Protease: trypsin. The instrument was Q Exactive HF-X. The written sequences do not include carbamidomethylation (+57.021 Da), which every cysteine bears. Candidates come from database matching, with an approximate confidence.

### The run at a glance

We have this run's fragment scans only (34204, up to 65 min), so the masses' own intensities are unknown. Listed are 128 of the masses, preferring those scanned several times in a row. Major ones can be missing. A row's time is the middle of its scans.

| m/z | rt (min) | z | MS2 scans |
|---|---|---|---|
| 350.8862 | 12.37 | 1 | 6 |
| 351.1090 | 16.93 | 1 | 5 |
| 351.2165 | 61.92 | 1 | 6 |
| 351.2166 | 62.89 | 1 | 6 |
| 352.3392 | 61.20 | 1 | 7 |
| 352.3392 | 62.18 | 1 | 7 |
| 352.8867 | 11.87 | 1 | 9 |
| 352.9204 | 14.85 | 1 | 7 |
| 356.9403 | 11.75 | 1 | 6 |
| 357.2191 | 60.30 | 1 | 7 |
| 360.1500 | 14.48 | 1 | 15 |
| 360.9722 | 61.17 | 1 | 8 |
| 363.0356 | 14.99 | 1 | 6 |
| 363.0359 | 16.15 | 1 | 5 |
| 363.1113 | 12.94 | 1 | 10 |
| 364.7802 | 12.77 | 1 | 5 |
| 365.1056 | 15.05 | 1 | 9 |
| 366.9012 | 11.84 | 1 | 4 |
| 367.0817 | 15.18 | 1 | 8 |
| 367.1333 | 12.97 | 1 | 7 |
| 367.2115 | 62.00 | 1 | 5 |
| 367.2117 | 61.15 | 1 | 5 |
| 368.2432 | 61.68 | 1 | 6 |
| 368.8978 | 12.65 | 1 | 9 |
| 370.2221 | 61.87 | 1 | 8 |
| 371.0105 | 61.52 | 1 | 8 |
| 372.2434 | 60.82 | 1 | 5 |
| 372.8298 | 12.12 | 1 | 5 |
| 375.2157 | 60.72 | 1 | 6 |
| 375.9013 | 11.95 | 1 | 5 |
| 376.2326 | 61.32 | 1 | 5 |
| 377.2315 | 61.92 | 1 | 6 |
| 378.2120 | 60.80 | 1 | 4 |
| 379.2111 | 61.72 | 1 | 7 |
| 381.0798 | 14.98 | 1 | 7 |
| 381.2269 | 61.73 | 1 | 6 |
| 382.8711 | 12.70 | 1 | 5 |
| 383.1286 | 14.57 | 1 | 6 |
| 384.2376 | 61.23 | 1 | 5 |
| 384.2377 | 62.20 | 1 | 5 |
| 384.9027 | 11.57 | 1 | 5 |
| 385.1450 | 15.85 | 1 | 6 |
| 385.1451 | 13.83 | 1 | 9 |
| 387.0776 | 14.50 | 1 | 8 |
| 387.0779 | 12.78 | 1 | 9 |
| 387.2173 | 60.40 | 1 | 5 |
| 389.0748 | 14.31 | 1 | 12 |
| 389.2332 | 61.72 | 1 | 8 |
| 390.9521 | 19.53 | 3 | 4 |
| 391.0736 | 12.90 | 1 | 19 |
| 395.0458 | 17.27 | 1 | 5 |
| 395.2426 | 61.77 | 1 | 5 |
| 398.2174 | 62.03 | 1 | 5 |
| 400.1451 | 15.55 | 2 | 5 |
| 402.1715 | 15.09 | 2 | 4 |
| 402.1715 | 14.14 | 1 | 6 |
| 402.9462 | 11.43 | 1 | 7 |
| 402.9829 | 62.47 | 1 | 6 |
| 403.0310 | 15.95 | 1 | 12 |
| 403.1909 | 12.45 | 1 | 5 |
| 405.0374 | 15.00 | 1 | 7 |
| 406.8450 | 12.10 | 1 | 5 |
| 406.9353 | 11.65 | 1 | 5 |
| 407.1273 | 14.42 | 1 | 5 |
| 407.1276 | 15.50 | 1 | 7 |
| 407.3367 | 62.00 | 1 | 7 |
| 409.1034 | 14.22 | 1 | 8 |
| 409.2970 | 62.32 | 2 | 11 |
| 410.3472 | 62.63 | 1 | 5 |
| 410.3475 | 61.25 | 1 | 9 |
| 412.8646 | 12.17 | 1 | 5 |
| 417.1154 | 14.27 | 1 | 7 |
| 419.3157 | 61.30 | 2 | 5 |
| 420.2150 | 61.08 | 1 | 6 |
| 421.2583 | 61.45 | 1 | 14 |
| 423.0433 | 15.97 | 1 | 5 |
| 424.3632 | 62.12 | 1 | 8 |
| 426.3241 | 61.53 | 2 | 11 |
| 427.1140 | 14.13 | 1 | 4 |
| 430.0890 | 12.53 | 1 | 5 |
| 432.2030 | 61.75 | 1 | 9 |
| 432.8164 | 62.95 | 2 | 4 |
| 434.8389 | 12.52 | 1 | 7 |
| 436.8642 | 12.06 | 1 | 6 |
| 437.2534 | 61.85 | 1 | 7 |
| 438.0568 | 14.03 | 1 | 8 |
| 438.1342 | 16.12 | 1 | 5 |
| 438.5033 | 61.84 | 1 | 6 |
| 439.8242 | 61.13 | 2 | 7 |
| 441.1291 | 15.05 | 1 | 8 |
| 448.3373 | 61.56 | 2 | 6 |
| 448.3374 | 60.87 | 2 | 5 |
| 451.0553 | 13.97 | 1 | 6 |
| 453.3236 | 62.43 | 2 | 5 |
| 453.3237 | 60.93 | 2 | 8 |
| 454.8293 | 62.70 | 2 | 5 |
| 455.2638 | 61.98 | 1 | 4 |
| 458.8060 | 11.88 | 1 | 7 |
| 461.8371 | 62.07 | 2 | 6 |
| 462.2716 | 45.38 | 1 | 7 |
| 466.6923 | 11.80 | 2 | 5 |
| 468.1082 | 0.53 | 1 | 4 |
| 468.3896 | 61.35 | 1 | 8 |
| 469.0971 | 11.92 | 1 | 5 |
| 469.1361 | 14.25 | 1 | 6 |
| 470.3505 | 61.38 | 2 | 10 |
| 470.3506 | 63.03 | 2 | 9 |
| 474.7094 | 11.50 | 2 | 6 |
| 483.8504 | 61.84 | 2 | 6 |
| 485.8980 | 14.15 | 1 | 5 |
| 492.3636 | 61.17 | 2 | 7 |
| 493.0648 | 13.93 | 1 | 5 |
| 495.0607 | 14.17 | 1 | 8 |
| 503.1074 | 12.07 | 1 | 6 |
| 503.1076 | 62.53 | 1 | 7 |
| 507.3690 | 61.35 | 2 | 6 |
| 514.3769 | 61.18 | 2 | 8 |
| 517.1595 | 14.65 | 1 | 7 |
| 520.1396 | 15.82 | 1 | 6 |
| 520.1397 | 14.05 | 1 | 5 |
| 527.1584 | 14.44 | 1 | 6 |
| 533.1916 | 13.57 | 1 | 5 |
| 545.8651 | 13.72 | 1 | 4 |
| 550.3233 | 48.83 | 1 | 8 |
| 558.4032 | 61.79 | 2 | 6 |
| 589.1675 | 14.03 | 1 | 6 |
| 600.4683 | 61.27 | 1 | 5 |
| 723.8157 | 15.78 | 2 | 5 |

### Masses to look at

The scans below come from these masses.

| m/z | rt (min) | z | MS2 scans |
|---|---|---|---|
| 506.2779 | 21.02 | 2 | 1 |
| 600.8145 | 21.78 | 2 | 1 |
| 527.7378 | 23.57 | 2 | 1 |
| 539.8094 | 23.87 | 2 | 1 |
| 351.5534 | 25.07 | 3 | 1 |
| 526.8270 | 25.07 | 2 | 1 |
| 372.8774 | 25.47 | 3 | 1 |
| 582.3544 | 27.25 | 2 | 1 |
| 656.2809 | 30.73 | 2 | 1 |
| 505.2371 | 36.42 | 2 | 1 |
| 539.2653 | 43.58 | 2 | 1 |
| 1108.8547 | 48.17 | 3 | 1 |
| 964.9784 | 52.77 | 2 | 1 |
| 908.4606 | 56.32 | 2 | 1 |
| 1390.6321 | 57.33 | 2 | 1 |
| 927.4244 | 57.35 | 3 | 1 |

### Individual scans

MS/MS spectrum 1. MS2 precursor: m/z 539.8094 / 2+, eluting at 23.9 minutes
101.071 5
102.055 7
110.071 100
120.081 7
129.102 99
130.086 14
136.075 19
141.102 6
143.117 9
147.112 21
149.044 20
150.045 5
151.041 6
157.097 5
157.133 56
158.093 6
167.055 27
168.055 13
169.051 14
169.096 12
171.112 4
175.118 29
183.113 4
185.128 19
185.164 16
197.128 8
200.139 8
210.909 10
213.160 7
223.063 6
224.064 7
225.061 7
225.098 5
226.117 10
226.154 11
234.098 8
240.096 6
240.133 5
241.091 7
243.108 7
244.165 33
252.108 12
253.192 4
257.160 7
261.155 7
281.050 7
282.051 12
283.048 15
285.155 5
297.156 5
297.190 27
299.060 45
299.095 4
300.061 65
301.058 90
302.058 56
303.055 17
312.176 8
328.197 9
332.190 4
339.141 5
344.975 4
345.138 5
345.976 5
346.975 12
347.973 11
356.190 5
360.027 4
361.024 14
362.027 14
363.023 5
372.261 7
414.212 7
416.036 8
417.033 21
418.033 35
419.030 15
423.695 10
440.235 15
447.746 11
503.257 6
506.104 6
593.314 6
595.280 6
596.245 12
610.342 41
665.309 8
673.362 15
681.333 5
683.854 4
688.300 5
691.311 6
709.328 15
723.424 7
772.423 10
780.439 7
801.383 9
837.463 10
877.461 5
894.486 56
Peak annotations: 175.118 = y1 +R; 312.176 = y2 +H; 440.235 = y3 +Q; 610.342 = y5 +AV; 723.424 = y6 +I; 780.439 = y7 +G; 837.463 = y8 +G; 894.486 = y9 +G; 447.746 = y9 2+; 185.128 = b2 +AL; 356.190 = b5 +GGG; 158.093 = y1-NH3; 593.314 = y5-NH3; 877.461 = y9-NH3; 157.133 = a2; 328.197 = a5; 285.155 = int(LGGG); 101.071 = imm Q; 110.071 = imm H
Putative peptide: ALGGGIAVQHR [99%]

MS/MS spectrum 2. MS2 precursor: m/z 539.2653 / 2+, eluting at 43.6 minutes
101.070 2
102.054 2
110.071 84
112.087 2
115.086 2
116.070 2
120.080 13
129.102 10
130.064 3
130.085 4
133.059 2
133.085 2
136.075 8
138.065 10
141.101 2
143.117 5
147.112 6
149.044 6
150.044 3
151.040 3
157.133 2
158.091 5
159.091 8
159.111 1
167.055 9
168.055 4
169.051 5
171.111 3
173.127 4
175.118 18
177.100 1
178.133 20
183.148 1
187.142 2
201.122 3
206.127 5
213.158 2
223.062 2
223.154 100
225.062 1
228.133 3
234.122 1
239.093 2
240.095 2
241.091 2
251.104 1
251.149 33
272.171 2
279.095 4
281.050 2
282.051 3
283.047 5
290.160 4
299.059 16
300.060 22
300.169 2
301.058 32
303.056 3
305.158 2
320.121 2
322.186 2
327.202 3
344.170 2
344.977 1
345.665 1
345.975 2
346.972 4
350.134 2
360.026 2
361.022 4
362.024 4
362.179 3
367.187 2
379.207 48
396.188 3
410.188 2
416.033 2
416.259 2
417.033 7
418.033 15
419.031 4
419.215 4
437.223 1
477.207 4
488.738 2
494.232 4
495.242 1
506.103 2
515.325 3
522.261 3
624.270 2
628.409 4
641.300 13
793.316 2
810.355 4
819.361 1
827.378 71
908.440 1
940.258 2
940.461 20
Peak annotations: 175.118 = y1 +R; 322.186 = y2 +F; 379.207 = y3 +G; 494.232 = y4 +D; 641.300 = y5 +F; 827.378 = y6 +W; 940.461 = y7 +I; 251.149 = b2 +HI; 437.223 = b3 +W; 158.091 = y1-NH3; 305.158 = y2-NH3; 362.179 = y3-NH3; 477.207 = y4-NH3; 624.270 = y5-NH3; 810.355 = y6-NH3; 419.215 = b3-H2O; 223.154 = a2; 272.171 = int(IW-CO); 300.169 = int(IW); 320.121 = int(FDG); 110.071 = imm H; 112.087 = imm R-NH3; 120.080 = imm F; 159.091 = imm W
Putative peptide: HIWFDGFR [99%]
Further peaks fit a co-eluting peptide: YDAVLVAIGR [z=2] - 279.095 = b2; 350.134 = b3; 416.259 = y4; 515.325 = y5; 628.409 = y6

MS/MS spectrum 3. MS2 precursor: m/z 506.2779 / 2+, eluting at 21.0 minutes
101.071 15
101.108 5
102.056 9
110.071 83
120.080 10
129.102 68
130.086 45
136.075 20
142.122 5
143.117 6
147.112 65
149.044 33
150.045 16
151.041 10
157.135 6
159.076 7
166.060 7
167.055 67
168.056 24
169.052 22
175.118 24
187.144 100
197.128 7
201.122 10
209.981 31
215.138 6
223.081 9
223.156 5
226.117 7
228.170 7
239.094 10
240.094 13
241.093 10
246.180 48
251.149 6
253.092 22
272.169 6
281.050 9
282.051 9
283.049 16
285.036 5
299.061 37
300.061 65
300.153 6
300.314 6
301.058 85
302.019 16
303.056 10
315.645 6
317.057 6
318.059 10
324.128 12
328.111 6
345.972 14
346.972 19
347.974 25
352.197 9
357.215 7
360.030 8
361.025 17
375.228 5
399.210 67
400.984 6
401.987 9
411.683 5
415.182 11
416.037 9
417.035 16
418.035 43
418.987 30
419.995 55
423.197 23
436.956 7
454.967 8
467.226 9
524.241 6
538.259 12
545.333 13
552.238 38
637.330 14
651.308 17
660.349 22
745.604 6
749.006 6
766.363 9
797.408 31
Peak annotations: 147.112 = y1 +K; 246.180 = y2 +V; 375.228 = y3 +E; 545.333 = y5 +AV; 660.349 = y6 +D; 797.408 = y7 +H; 399.210 = y7 2+; 215.138 = b2 +TI; 352.197 = b3 +H; 467.226 = b4 +D; 538.259 = b5 +A; 637.330 = b6 +V; 766.363 = b7 +E; 129.102 = y1-H2O; 130.086 = y1-NH3; 228.170 = y2-H2O; 357.215 = y3-H2O; 197.128 = b2-H2O; 187.144 = a2; 300.153 = int(AVE); 324.128 = int(HDA); 415.182 = int(DAVE); 423.197 = int(HDAV); 101.108 = imm K; 102.056 = imm E; 110.071 = imm H
Putative peptide: TIHDAVEVK [99%]

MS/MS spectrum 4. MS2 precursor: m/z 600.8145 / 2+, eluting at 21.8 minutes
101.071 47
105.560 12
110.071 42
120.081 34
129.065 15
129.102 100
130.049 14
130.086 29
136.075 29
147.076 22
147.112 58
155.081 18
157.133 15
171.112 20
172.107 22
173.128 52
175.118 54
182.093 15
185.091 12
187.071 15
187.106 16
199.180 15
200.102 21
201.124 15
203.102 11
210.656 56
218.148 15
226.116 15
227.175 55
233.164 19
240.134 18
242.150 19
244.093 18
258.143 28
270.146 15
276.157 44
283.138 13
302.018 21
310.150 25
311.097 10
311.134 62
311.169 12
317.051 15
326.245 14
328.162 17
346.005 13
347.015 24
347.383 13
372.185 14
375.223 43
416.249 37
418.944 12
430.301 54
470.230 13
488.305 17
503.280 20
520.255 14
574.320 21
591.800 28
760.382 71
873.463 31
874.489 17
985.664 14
Peak annotations: 147.112 = y1 +K; 218.148 = y2 +A; 416.249 = y4 +PT; 503.280 = y5 +S; 574.320 = y6 +A; 760.382 = y8 +GE; 873.463 = y9 +L; 200.102 = b2 +QA; 328.162 = b3 +Q; 129.102 = y1-H2O; 130.086 = y1-NH3; 201.124 = y2-NH3; 372.185 = y8-NH3 2+; 182.093 = b2-H2O; 310.150 = b3-H2O; 311.134 = b3-NH3; 101.071 = a1; 172.107 = a2; 591.800 = parent-H2O 2+; 270.146 = int(PTA)
Putative peptide: QAQLGEASPTAK [99%]

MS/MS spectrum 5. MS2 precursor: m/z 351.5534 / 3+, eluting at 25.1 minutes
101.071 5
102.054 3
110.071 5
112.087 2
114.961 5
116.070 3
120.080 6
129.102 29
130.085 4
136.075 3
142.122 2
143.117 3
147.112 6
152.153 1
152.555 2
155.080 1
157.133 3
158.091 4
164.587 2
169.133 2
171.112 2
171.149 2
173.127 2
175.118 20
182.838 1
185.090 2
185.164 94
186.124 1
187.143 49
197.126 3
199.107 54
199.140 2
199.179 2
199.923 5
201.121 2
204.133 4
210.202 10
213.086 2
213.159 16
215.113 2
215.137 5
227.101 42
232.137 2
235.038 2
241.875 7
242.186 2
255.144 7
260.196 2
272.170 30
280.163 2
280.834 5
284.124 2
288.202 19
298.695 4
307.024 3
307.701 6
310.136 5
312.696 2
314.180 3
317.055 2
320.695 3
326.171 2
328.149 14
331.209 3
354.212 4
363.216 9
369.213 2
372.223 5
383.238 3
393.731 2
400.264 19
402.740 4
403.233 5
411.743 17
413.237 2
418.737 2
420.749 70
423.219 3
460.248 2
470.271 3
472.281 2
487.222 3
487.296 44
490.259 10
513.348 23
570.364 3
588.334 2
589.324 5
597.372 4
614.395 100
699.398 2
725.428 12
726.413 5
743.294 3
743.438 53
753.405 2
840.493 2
Peak annotations: 175.118 = y1 +R; 272.170 = y2 +P; 400.264 = y3 +K; 513.348 = y4 +L; 614.395 = y5 +T; 307.701 = y5 2+; 743.438 = y6 +E; 372.223 = y6 2+; 840.493 = y7 +P; 420.749 = y7 2+; 280.834 = y7 3+; 213.159 = b2 +IV; 158.091 = y1-NH3; 255.144 = y2-NH3; 383.238 = y3-NH3; 597.372 = y5-NH3; 298.695 = y5-H2O 2+; 725.428 = y6-H2O; 726.413 = y6-NH3; 363.216 = y6-H2O 2+; 411.743 = y7-H2O 2+; 185.164 = a2; 169.133 = int(VP-CO); 187.143 = int(TL-CO); 197.126 = int(VP); 199.107 = int(PE-CO); 215.137 = int(TL); 227.101 = int(PE); 242.186 = int(LK); 310.136 = int(PET-H2O); 326.171 = int(VPE); 328.149 = int(PET); 102.054 = imm E; 112.087 = imm R-NH3
Putative peptide: IVPETLKPR [99%]

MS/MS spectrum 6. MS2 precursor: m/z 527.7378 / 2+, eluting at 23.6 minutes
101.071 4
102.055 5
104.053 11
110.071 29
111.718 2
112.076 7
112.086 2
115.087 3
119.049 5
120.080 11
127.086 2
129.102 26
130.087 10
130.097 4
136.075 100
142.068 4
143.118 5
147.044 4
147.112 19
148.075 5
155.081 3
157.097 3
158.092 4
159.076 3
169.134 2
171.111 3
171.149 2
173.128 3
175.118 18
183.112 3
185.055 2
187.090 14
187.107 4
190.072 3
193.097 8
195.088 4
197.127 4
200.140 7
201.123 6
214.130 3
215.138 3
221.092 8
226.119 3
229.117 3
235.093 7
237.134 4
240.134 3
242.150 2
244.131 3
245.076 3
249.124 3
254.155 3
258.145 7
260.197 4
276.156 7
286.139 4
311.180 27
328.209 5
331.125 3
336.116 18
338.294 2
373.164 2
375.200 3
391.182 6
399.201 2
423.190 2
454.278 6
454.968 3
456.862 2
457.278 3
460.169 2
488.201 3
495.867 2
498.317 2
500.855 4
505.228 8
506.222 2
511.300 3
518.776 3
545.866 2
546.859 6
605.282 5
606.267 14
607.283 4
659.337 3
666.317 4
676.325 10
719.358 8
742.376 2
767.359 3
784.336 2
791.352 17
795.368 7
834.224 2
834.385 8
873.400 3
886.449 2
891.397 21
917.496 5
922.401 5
Peak annotations: 147.112 = y1 +K; 276.156 = y2 +E; 391.182 = y3 +D; 505.228 = y4 +N; 606.267 = y5 +T; 719.358 = y6 +L; 834.385 = y7 +D; 891.397 = y8 +G; 221.092 = b2 +YG; 336.116 = b3 +D; 129.102 = y1-H2O; 130.087 = y1-NH3; 258.145 = y2-H2O; 488.201 = y4-NH3; 873.400 = y8-H2O; 193.097 = a2; 286.139 = int(GDL); 331.125 = int(TND); 460.169 = int(TNDE); 102.055 = imm E; 136.075 = imm Y
Putative peptide: YGDLTNDEK [99%]

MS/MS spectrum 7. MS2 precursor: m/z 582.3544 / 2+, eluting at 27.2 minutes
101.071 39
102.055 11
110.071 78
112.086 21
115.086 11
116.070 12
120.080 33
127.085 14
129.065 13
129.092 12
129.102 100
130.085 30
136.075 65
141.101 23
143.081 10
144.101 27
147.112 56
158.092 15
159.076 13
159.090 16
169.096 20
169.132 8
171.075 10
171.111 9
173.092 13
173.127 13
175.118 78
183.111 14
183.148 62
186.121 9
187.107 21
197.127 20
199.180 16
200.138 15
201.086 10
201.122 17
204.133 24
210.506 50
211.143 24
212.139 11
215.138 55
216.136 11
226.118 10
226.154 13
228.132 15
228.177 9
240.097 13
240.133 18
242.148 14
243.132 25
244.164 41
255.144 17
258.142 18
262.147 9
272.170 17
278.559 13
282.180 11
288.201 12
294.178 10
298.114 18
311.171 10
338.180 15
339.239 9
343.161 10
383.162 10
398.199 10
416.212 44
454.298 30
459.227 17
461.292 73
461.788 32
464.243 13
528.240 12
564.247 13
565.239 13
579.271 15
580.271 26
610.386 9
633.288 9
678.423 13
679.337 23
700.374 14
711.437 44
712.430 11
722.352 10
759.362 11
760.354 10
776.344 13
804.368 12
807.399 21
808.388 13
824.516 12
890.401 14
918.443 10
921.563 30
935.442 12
Peak annotations: 147.112 = y1 +K; 244.164 = y2 +P; 454.298 = y4 +PL; 711.437 = y6 +EK; 824.516 = y7 +I; 921.563 = y8 +P; 461.292 = y8 2+; 243.132 = b2 +LE; 129.102 = y1-H2O; 130.085 = y1-NH3; 226.154 = y2-H2O; 339.239 = y3-H2O; 215.138 = a2; 102.055 = imm E
Putative peptide: LEPIEKPLPK [98%]

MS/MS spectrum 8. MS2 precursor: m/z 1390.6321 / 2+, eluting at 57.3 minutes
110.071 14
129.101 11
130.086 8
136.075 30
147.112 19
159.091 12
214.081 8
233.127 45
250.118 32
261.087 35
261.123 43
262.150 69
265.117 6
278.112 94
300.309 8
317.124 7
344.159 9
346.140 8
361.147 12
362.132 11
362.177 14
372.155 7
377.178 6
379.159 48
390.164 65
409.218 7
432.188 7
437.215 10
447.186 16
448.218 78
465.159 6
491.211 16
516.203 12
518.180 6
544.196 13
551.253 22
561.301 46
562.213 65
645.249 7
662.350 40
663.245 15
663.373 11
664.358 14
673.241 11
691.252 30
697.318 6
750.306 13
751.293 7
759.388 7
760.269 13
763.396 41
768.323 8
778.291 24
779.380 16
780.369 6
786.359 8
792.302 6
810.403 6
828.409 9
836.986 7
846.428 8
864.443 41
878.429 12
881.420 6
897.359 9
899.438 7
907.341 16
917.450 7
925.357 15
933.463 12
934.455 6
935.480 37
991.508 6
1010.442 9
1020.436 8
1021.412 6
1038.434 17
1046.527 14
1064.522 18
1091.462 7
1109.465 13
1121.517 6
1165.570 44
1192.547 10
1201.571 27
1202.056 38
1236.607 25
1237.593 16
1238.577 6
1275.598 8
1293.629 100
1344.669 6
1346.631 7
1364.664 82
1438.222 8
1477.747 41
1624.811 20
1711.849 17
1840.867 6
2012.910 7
Peak annotations: 147.112 = y1 +K; 448.218 = y3 +WD; 561.301 = y4 +L; 662.350 = y5 +T; 763.396 = y6 +T; 864.443 = y7 +T; 935.480 = y8 +A; 1064.522 = y9 +Q(deam); 1165.570 = y10 +T; 1236.607 = y11 +A; 1293.629 = y12 +G; 1364.664 = y13 +A; 1477.747 = y14 +L; 1624.811 = y15 +F; 1711.849 = y16 +S; 278.112 = b2 +NY; 379.159 = b3 +T; 768.323 = b6 +PYE; 129.101 = y1-H2O; 130.086 = y1-NH3; 846.428 = y7-H2O; 1192.547 = y22-H2O 2+; 261.087 = b2-NH3; 361.147 = b3-H2O; 362.132 = b3-NH3; 750.306 = b6-H2O; 751.293 = b6-NH3; 250.118 = a2; 233.127 = int(PY-CO); 261.123 = int(PY); 265.117 = int(YT); 372.155 = int(PYE-H2O); 390.164 = int(PYE); 447.186 = int(PYEG); 465.159 = int(YEGD); 491.211 = int(TPYE); 562.213 = int(PYEGD); 691.252 = int(PYEGDE); 136.075 = imm Y; 159.091 = imm W
Putative peptide: NYTPYEGDESFLAGATQ(deam)ATTTLWDK [99%]

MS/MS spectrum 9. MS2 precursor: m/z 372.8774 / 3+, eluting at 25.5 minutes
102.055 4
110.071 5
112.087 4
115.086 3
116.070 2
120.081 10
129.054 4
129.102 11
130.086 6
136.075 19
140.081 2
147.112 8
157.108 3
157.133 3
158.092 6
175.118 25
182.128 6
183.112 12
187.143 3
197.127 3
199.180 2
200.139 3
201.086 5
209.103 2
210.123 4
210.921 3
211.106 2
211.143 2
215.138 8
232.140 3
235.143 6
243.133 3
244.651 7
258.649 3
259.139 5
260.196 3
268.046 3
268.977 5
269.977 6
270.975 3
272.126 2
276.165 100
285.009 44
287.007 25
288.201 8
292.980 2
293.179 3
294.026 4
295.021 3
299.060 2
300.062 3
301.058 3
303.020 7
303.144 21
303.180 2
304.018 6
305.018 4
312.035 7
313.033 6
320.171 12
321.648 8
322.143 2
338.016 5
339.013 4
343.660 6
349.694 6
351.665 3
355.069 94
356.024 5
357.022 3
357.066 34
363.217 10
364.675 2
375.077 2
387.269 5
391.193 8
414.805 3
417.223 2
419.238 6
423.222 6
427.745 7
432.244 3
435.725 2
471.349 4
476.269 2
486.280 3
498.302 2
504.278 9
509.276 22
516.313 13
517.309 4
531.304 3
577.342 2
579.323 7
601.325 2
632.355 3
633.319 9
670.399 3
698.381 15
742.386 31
Peak annotations: 175.118 = y1 +R; 276.165 = y2 +T; 391.193 = y3 +D; 504.278 = y4 +I; 601.325 = y5 +P; 698.381 = y6 +P; 349.694 = y6 2+; 427.745 = y7 2+ +R; 509.276 = y8 2+ +Y; 419.238 = b3 +VYR; 210.123 = b3 2+; 258.649 = b4 2+ +P; 157.108 = y1-H2O; 158.092 = y1-NH3; 259.139 = y2-NH3; 235.143 = a2; 417.223 = int(YRP); 423.222 = int(PPID); 112.087 = imm R-NH3; 136.075 = imm Y
Putative peptide: VYRPPIDTR [99%]

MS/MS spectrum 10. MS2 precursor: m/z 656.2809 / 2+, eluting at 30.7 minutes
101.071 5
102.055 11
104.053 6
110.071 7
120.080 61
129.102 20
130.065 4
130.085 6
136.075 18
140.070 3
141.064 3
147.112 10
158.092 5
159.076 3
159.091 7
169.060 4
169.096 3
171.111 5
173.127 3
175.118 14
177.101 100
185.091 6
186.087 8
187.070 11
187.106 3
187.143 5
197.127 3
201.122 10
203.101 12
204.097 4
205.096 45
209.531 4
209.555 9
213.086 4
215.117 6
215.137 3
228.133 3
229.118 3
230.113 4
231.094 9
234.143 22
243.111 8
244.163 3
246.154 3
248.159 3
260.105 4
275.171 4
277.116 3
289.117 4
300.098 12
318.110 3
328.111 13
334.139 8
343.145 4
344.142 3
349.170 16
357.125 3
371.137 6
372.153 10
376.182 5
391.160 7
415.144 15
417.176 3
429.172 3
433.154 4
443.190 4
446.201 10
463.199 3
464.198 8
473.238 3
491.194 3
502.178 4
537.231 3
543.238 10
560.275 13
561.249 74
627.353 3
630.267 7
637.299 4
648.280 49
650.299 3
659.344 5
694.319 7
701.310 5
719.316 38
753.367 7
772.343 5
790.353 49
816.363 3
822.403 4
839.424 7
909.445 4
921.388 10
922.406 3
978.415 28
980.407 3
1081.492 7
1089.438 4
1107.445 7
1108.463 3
Peak annotations: none
Putative peptide: no confident match

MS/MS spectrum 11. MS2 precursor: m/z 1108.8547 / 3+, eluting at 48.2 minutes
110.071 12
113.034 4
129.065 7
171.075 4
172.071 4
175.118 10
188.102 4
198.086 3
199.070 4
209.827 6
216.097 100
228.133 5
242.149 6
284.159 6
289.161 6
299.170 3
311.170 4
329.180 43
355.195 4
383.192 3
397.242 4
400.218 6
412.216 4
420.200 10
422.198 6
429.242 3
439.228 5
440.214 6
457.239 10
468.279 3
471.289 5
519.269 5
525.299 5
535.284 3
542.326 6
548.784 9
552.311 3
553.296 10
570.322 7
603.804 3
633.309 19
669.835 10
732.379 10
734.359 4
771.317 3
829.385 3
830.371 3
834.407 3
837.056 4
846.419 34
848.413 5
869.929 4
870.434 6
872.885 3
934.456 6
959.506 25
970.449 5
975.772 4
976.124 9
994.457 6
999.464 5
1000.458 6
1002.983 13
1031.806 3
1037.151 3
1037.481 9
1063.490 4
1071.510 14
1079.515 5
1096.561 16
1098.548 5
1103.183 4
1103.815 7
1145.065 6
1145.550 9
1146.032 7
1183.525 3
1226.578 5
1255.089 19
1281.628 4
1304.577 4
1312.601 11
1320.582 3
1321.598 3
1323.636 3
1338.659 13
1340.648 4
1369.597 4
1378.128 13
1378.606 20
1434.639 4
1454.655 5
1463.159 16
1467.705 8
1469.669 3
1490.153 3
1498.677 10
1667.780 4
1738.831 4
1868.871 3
Peak annotations: none
Putative peptide: not identified

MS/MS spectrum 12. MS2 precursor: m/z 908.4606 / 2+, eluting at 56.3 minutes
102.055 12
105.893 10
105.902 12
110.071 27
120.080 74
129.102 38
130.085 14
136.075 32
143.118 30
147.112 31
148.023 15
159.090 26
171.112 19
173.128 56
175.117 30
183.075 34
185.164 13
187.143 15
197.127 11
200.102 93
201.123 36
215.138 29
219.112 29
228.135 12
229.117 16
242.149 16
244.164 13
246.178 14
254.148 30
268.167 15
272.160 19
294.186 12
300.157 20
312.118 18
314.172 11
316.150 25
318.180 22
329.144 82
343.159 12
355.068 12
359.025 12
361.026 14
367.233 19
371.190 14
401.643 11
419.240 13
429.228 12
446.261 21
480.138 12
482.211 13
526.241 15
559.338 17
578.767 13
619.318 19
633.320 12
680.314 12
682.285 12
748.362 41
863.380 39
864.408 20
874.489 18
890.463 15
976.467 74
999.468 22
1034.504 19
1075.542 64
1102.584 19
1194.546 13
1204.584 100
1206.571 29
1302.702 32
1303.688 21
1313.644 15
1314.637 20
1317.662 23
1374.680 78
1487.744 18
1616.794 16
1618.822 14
Peak annotations: 175.117 = y1 +R; 419.240 = y3 +MI; 619.318 = y5 +AE; 748.362 = y6 +E; 863.380 = y7 +D; 976.467 = y8 +I; 1075.542 = y9 +V; 1204.584 = y10 +E; 1317.662 = y11 +I; 1374.680 = y12 +G; 1487.744 = y13 +L; 1616.794 = y14 +E; 200.102 = b2 +AQ; 329.144 = b3 +E; 864.408 = y15-NH3 2+; 183.075 = b2-NH3; 312.118 = b3-NH3; 371.190 = int(QEL); 102.055 = imm E
Putative peptide: AQELGIEVIDEAEMIR [99%]

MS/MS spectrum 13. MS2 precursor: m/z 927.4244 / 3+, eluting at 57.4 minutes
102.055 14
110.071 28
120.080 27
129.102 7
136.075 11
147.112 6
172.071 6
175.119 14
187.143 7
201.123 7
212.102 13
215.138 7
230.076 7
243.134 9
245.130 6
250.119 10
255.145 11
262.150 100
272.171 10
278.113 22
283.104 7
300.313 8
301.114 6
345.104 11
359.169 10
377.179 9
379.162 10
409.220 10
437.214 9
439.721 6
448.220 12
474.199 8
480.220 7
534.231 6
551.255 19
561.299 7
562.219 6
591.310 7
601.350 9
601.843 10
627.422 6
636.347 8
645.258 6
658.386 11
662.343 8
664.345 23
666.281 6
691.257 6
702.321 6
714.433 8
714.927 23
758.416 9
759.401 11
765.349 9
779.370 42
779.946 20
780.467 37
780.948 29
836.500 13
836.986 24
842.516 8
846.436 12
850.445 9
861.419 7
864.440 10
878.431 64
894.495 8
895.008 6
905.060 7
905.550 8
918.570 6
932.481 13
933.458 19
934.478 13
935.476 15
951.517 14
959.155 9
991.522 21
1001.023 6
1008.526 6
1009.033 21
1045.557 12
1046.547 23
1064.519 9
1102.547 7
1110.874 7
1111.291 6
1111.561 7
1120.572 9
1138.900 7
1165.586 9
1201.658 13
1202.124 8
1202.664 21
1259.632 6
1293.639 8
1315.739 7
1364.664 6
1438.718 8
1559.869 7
The same neutral mass as scan 8, in a different charge state and at about the same time. Recurring here: that scan's y4, y5, y7, y8, y9, y10, y12 and y13.
Peak annotations: 147.112 = y1 +K; 448.220 = y3 +WD; 561.299 = y4 +L; 662.343 = y5 +T; 864.440 = y7 +TT; 935.476 = y8 +A; 1064.519 = y9 +Q(deam); 1165.586 = y10 +T; 1293.639 = y12 +GA; 1364.664 = y13 +A; 278.113 = b2 +NY; 379.162 = b3 +T; 129.102 = y1-H2O; 846.436 = y7-H2O; 250.119 = a2; 102.055 = imm E; 120.080 = imm F; 136.075 = imm Y
Putative peptide: NYTPYEGDESFLAGATQ(deam)ATTTLWDK [90%]

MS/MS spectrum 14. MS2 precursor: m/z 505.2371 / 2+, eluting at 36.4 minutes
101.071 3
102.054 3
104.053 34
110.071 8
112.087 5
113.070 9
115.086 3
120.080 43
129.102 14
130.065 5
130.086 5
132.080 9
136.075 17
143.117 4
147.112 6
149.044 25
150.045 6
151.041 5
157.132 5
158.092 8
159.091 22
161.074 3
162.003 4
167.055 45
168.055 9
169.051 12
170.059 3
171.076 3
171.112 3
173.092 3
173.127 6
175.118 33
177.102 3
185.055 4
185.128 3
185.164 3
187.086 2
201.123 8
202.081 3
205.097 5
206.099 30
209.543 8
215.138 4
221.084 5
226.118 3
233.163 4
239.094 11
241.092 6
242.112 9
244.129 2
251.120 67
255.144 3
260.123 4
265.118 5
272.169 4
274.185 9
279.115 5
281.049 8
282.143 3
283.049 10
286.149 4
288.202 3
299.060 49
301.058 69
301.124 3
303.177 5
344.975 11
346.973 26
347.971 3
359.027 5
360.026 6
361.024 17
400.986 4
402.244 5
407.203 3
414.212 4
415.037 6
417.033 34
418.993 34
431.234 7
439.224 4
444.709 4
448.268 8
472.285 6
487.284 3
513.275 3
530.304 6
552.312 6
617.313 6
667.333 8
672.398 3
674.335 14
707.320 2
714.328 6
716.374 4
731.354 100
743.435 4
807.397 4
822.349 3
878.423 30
Peak annotations: 175.118 = y1 +R; 303.177 = y2 +Q; 431.234 = y3 +Q; 617.313 = y4 +W; 674.335 = y5 +G; 731.354 = y6 +G; 878.423 = y7 +F; 279.115 = b2 +MF; 158.092 = y1-NH3; 286.149 = y2-NH3; 414.212 = y3-NH3; 714.328 = y6-NH3; 251.120 = a2; 101.071 = imm Q; 104.053 = imm M; 112.087 = imm R-NH3; 120.080 = imm F; 159.091 = imm W
Putative peptide: MFGGWQQR [99%]

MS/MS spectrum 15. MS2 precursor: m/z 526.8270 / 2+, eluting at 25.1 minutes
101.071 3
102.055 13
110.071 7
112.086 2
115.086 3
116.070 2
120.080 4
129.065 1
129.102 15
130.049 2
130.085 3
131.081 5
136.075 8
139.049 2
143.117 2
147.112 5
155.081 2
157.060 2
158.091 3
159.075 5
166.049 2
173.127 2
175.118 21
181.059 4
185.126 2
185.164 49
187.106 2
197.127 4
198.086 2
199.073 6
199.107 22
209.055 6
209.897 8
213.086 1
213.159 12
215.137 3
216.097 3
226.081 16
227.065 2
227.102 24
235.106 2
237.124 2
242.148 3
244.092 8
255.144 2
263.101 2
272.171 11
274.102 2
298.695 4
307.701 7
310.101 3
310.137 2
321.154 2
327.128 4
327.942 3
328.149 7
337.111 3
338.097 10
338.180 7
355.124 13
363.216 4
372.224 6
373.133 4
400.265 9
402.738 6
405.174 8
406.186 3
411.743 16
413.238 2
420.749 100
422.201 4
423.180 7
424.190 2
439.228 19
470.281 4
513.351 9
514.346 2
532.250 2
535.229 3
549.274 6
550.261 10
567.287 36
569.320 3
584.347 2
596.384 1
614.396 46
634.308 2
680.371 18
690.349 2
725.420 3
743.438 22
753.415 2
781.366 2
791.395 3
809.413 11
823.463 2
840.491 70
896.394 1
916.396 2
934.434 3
Same neutral mass as scan 5, at another charge and at about the same time. Recurring here: scan 5's y3, y4, y5, y5 2+, y6, y6 2+, y7 and y7 2+.
Peak annotations: 175.118 = y1 +R; 272.171 = y2 +P; 400.265 = y3 +K; 513.351 = y4 +L; 614.396 = y5 +T; 307.701 = y5 2+; 743.438 = y6 +E; 372.224 = y6 2+; 840.491 = y7 +P; 420.749 = y7 2+; 470.281 = y8 2+ +V; 213.159 = b2 +IV; 158.091 = y1-NH3; 255.144 = y2-NH3; 596.384 = y5-H2O; 298.695 = y5-H2O 2+; 363.216 = y6-H2O 2+; 823.463 = y7-NH3; 411.743 = y7-H2O 2+; 185.164 = a2; 197.127 = int(VP); 199.107 = int(PE-CO); 215.137 = int(TL); 227.102 = int(PE); 310.137 = int(PET-H2O); 328.149 = int(PET); 102.055 = imm E; 112.086 = imm R-NH3
Putative peptide: IVPETLKPR [99%]

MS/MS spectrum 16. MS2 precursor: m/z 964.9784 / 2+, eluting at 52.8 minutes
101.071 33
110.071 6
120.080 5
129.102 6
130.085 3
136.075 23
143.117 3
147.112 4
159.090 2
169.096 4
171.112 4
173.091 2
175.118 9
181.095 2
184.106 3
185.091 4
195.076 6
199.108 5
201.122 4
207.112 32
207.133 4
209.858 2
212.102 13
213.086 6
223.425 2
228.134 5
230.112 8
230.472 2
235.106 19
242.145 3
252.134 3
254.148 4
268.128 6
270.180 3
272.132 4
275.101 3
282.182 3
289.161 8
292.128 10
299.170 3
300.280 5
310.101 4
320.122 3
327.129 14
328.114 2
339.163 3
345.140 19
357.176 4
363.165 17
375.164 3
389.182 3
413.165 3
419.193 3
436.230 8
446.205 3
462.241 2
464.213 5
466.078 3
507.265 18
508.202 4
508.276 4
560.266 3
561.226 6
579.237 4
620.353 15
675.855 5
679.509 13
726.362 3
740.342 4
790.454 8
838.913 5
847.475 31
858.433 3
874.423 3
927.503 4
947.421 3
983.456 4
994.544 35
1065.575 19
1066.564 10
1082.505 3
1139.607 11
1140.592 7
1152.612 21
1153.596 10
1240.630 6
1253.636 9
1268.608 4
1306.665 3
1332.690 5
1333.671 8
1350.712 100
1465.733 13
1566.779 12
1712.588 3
Peak annotations: 175.118 = y1 +R; 289.161 = y2 +N; 436.230 = y3 +F; 507.265 = y4 +A; 620.353 = y5 +I; 790.454 = y7 +GI; 847.475 = y8 +G; 994.544 = y9 +F; 1065.575 = y10 +A; 1152.612 = y11 +S; 1350.712 = y13 +PT; 675.855 = y13 2+; 1465.733 = y14 +D; 1566.779 = y15 +T; 235.106 = b2 +AY; 363.165 = b3 +Q; 464.213 = b4 +T; 579.237 = b5 +D; 272.132 = y2-NH3; 1332.690 = y13-H2O; 1333.671 = y13-NH3; 838.913 = y16-H2O 2+; 446.205 = b4-H2O; 561.226 = b5-H2O; 207.112 = a2; 143.117 = int(GI-CO); 171.112 = int(GI); 181.095 = int(PT-H2O); 185.091 = int(DP-CO); 199.108 = int(PT); 212.102 = int(QT-H2O); 213.086 = int(DP); 228.134 = int(GGI); 230.112 = int(QT); 292.128 = int(YQ); 327.129 = int(QTD-H2O); 345.140 = int(QTD); 357.176 = int(PTSA); 508.202 = int(YQTD); 101.071 = imm Q; 120.080 = imm F; 136.075 = imm Y
Putative peptide: AYQTDPTSAFGGIIAFNR [99%]

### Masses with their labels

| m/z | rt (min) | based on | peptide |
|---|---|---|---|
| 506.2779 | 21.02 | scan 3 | TIHDAVEVK |
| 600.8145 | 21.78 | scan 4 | QAQLGEASPTAK |
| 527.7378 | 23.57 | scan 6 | YGDLTNDEK |
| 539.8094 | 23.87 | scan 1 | ALGGGIAVQHR |
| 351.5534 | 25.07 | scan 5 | IVPETLKPR |
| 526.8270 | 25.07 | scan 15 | IVPETLKPR |
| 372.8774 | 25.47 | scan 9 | VYRPPIDTR |
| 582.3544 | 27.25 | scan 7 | LEPIEKPLPK |
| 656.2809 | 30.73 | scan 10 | not assigned |
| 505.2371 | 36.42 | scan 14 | MFGGWQQR |
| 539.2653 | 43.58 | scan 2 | HIWFDGFR |
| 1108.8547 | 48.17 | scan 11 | not assigned |
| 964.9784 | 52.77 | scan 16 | AYQTDPTSAFGGIIAFNR |
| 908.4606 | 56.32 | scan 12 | AQELGIEVIDEAEMIR |
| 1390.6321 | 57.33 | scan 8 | NYTPYEGDESFLAGATQ(deam)ATTTLWDK |
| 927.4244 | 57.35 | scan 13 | NYTPYEGDESFLAGATQ(deam)ATTTLWDK |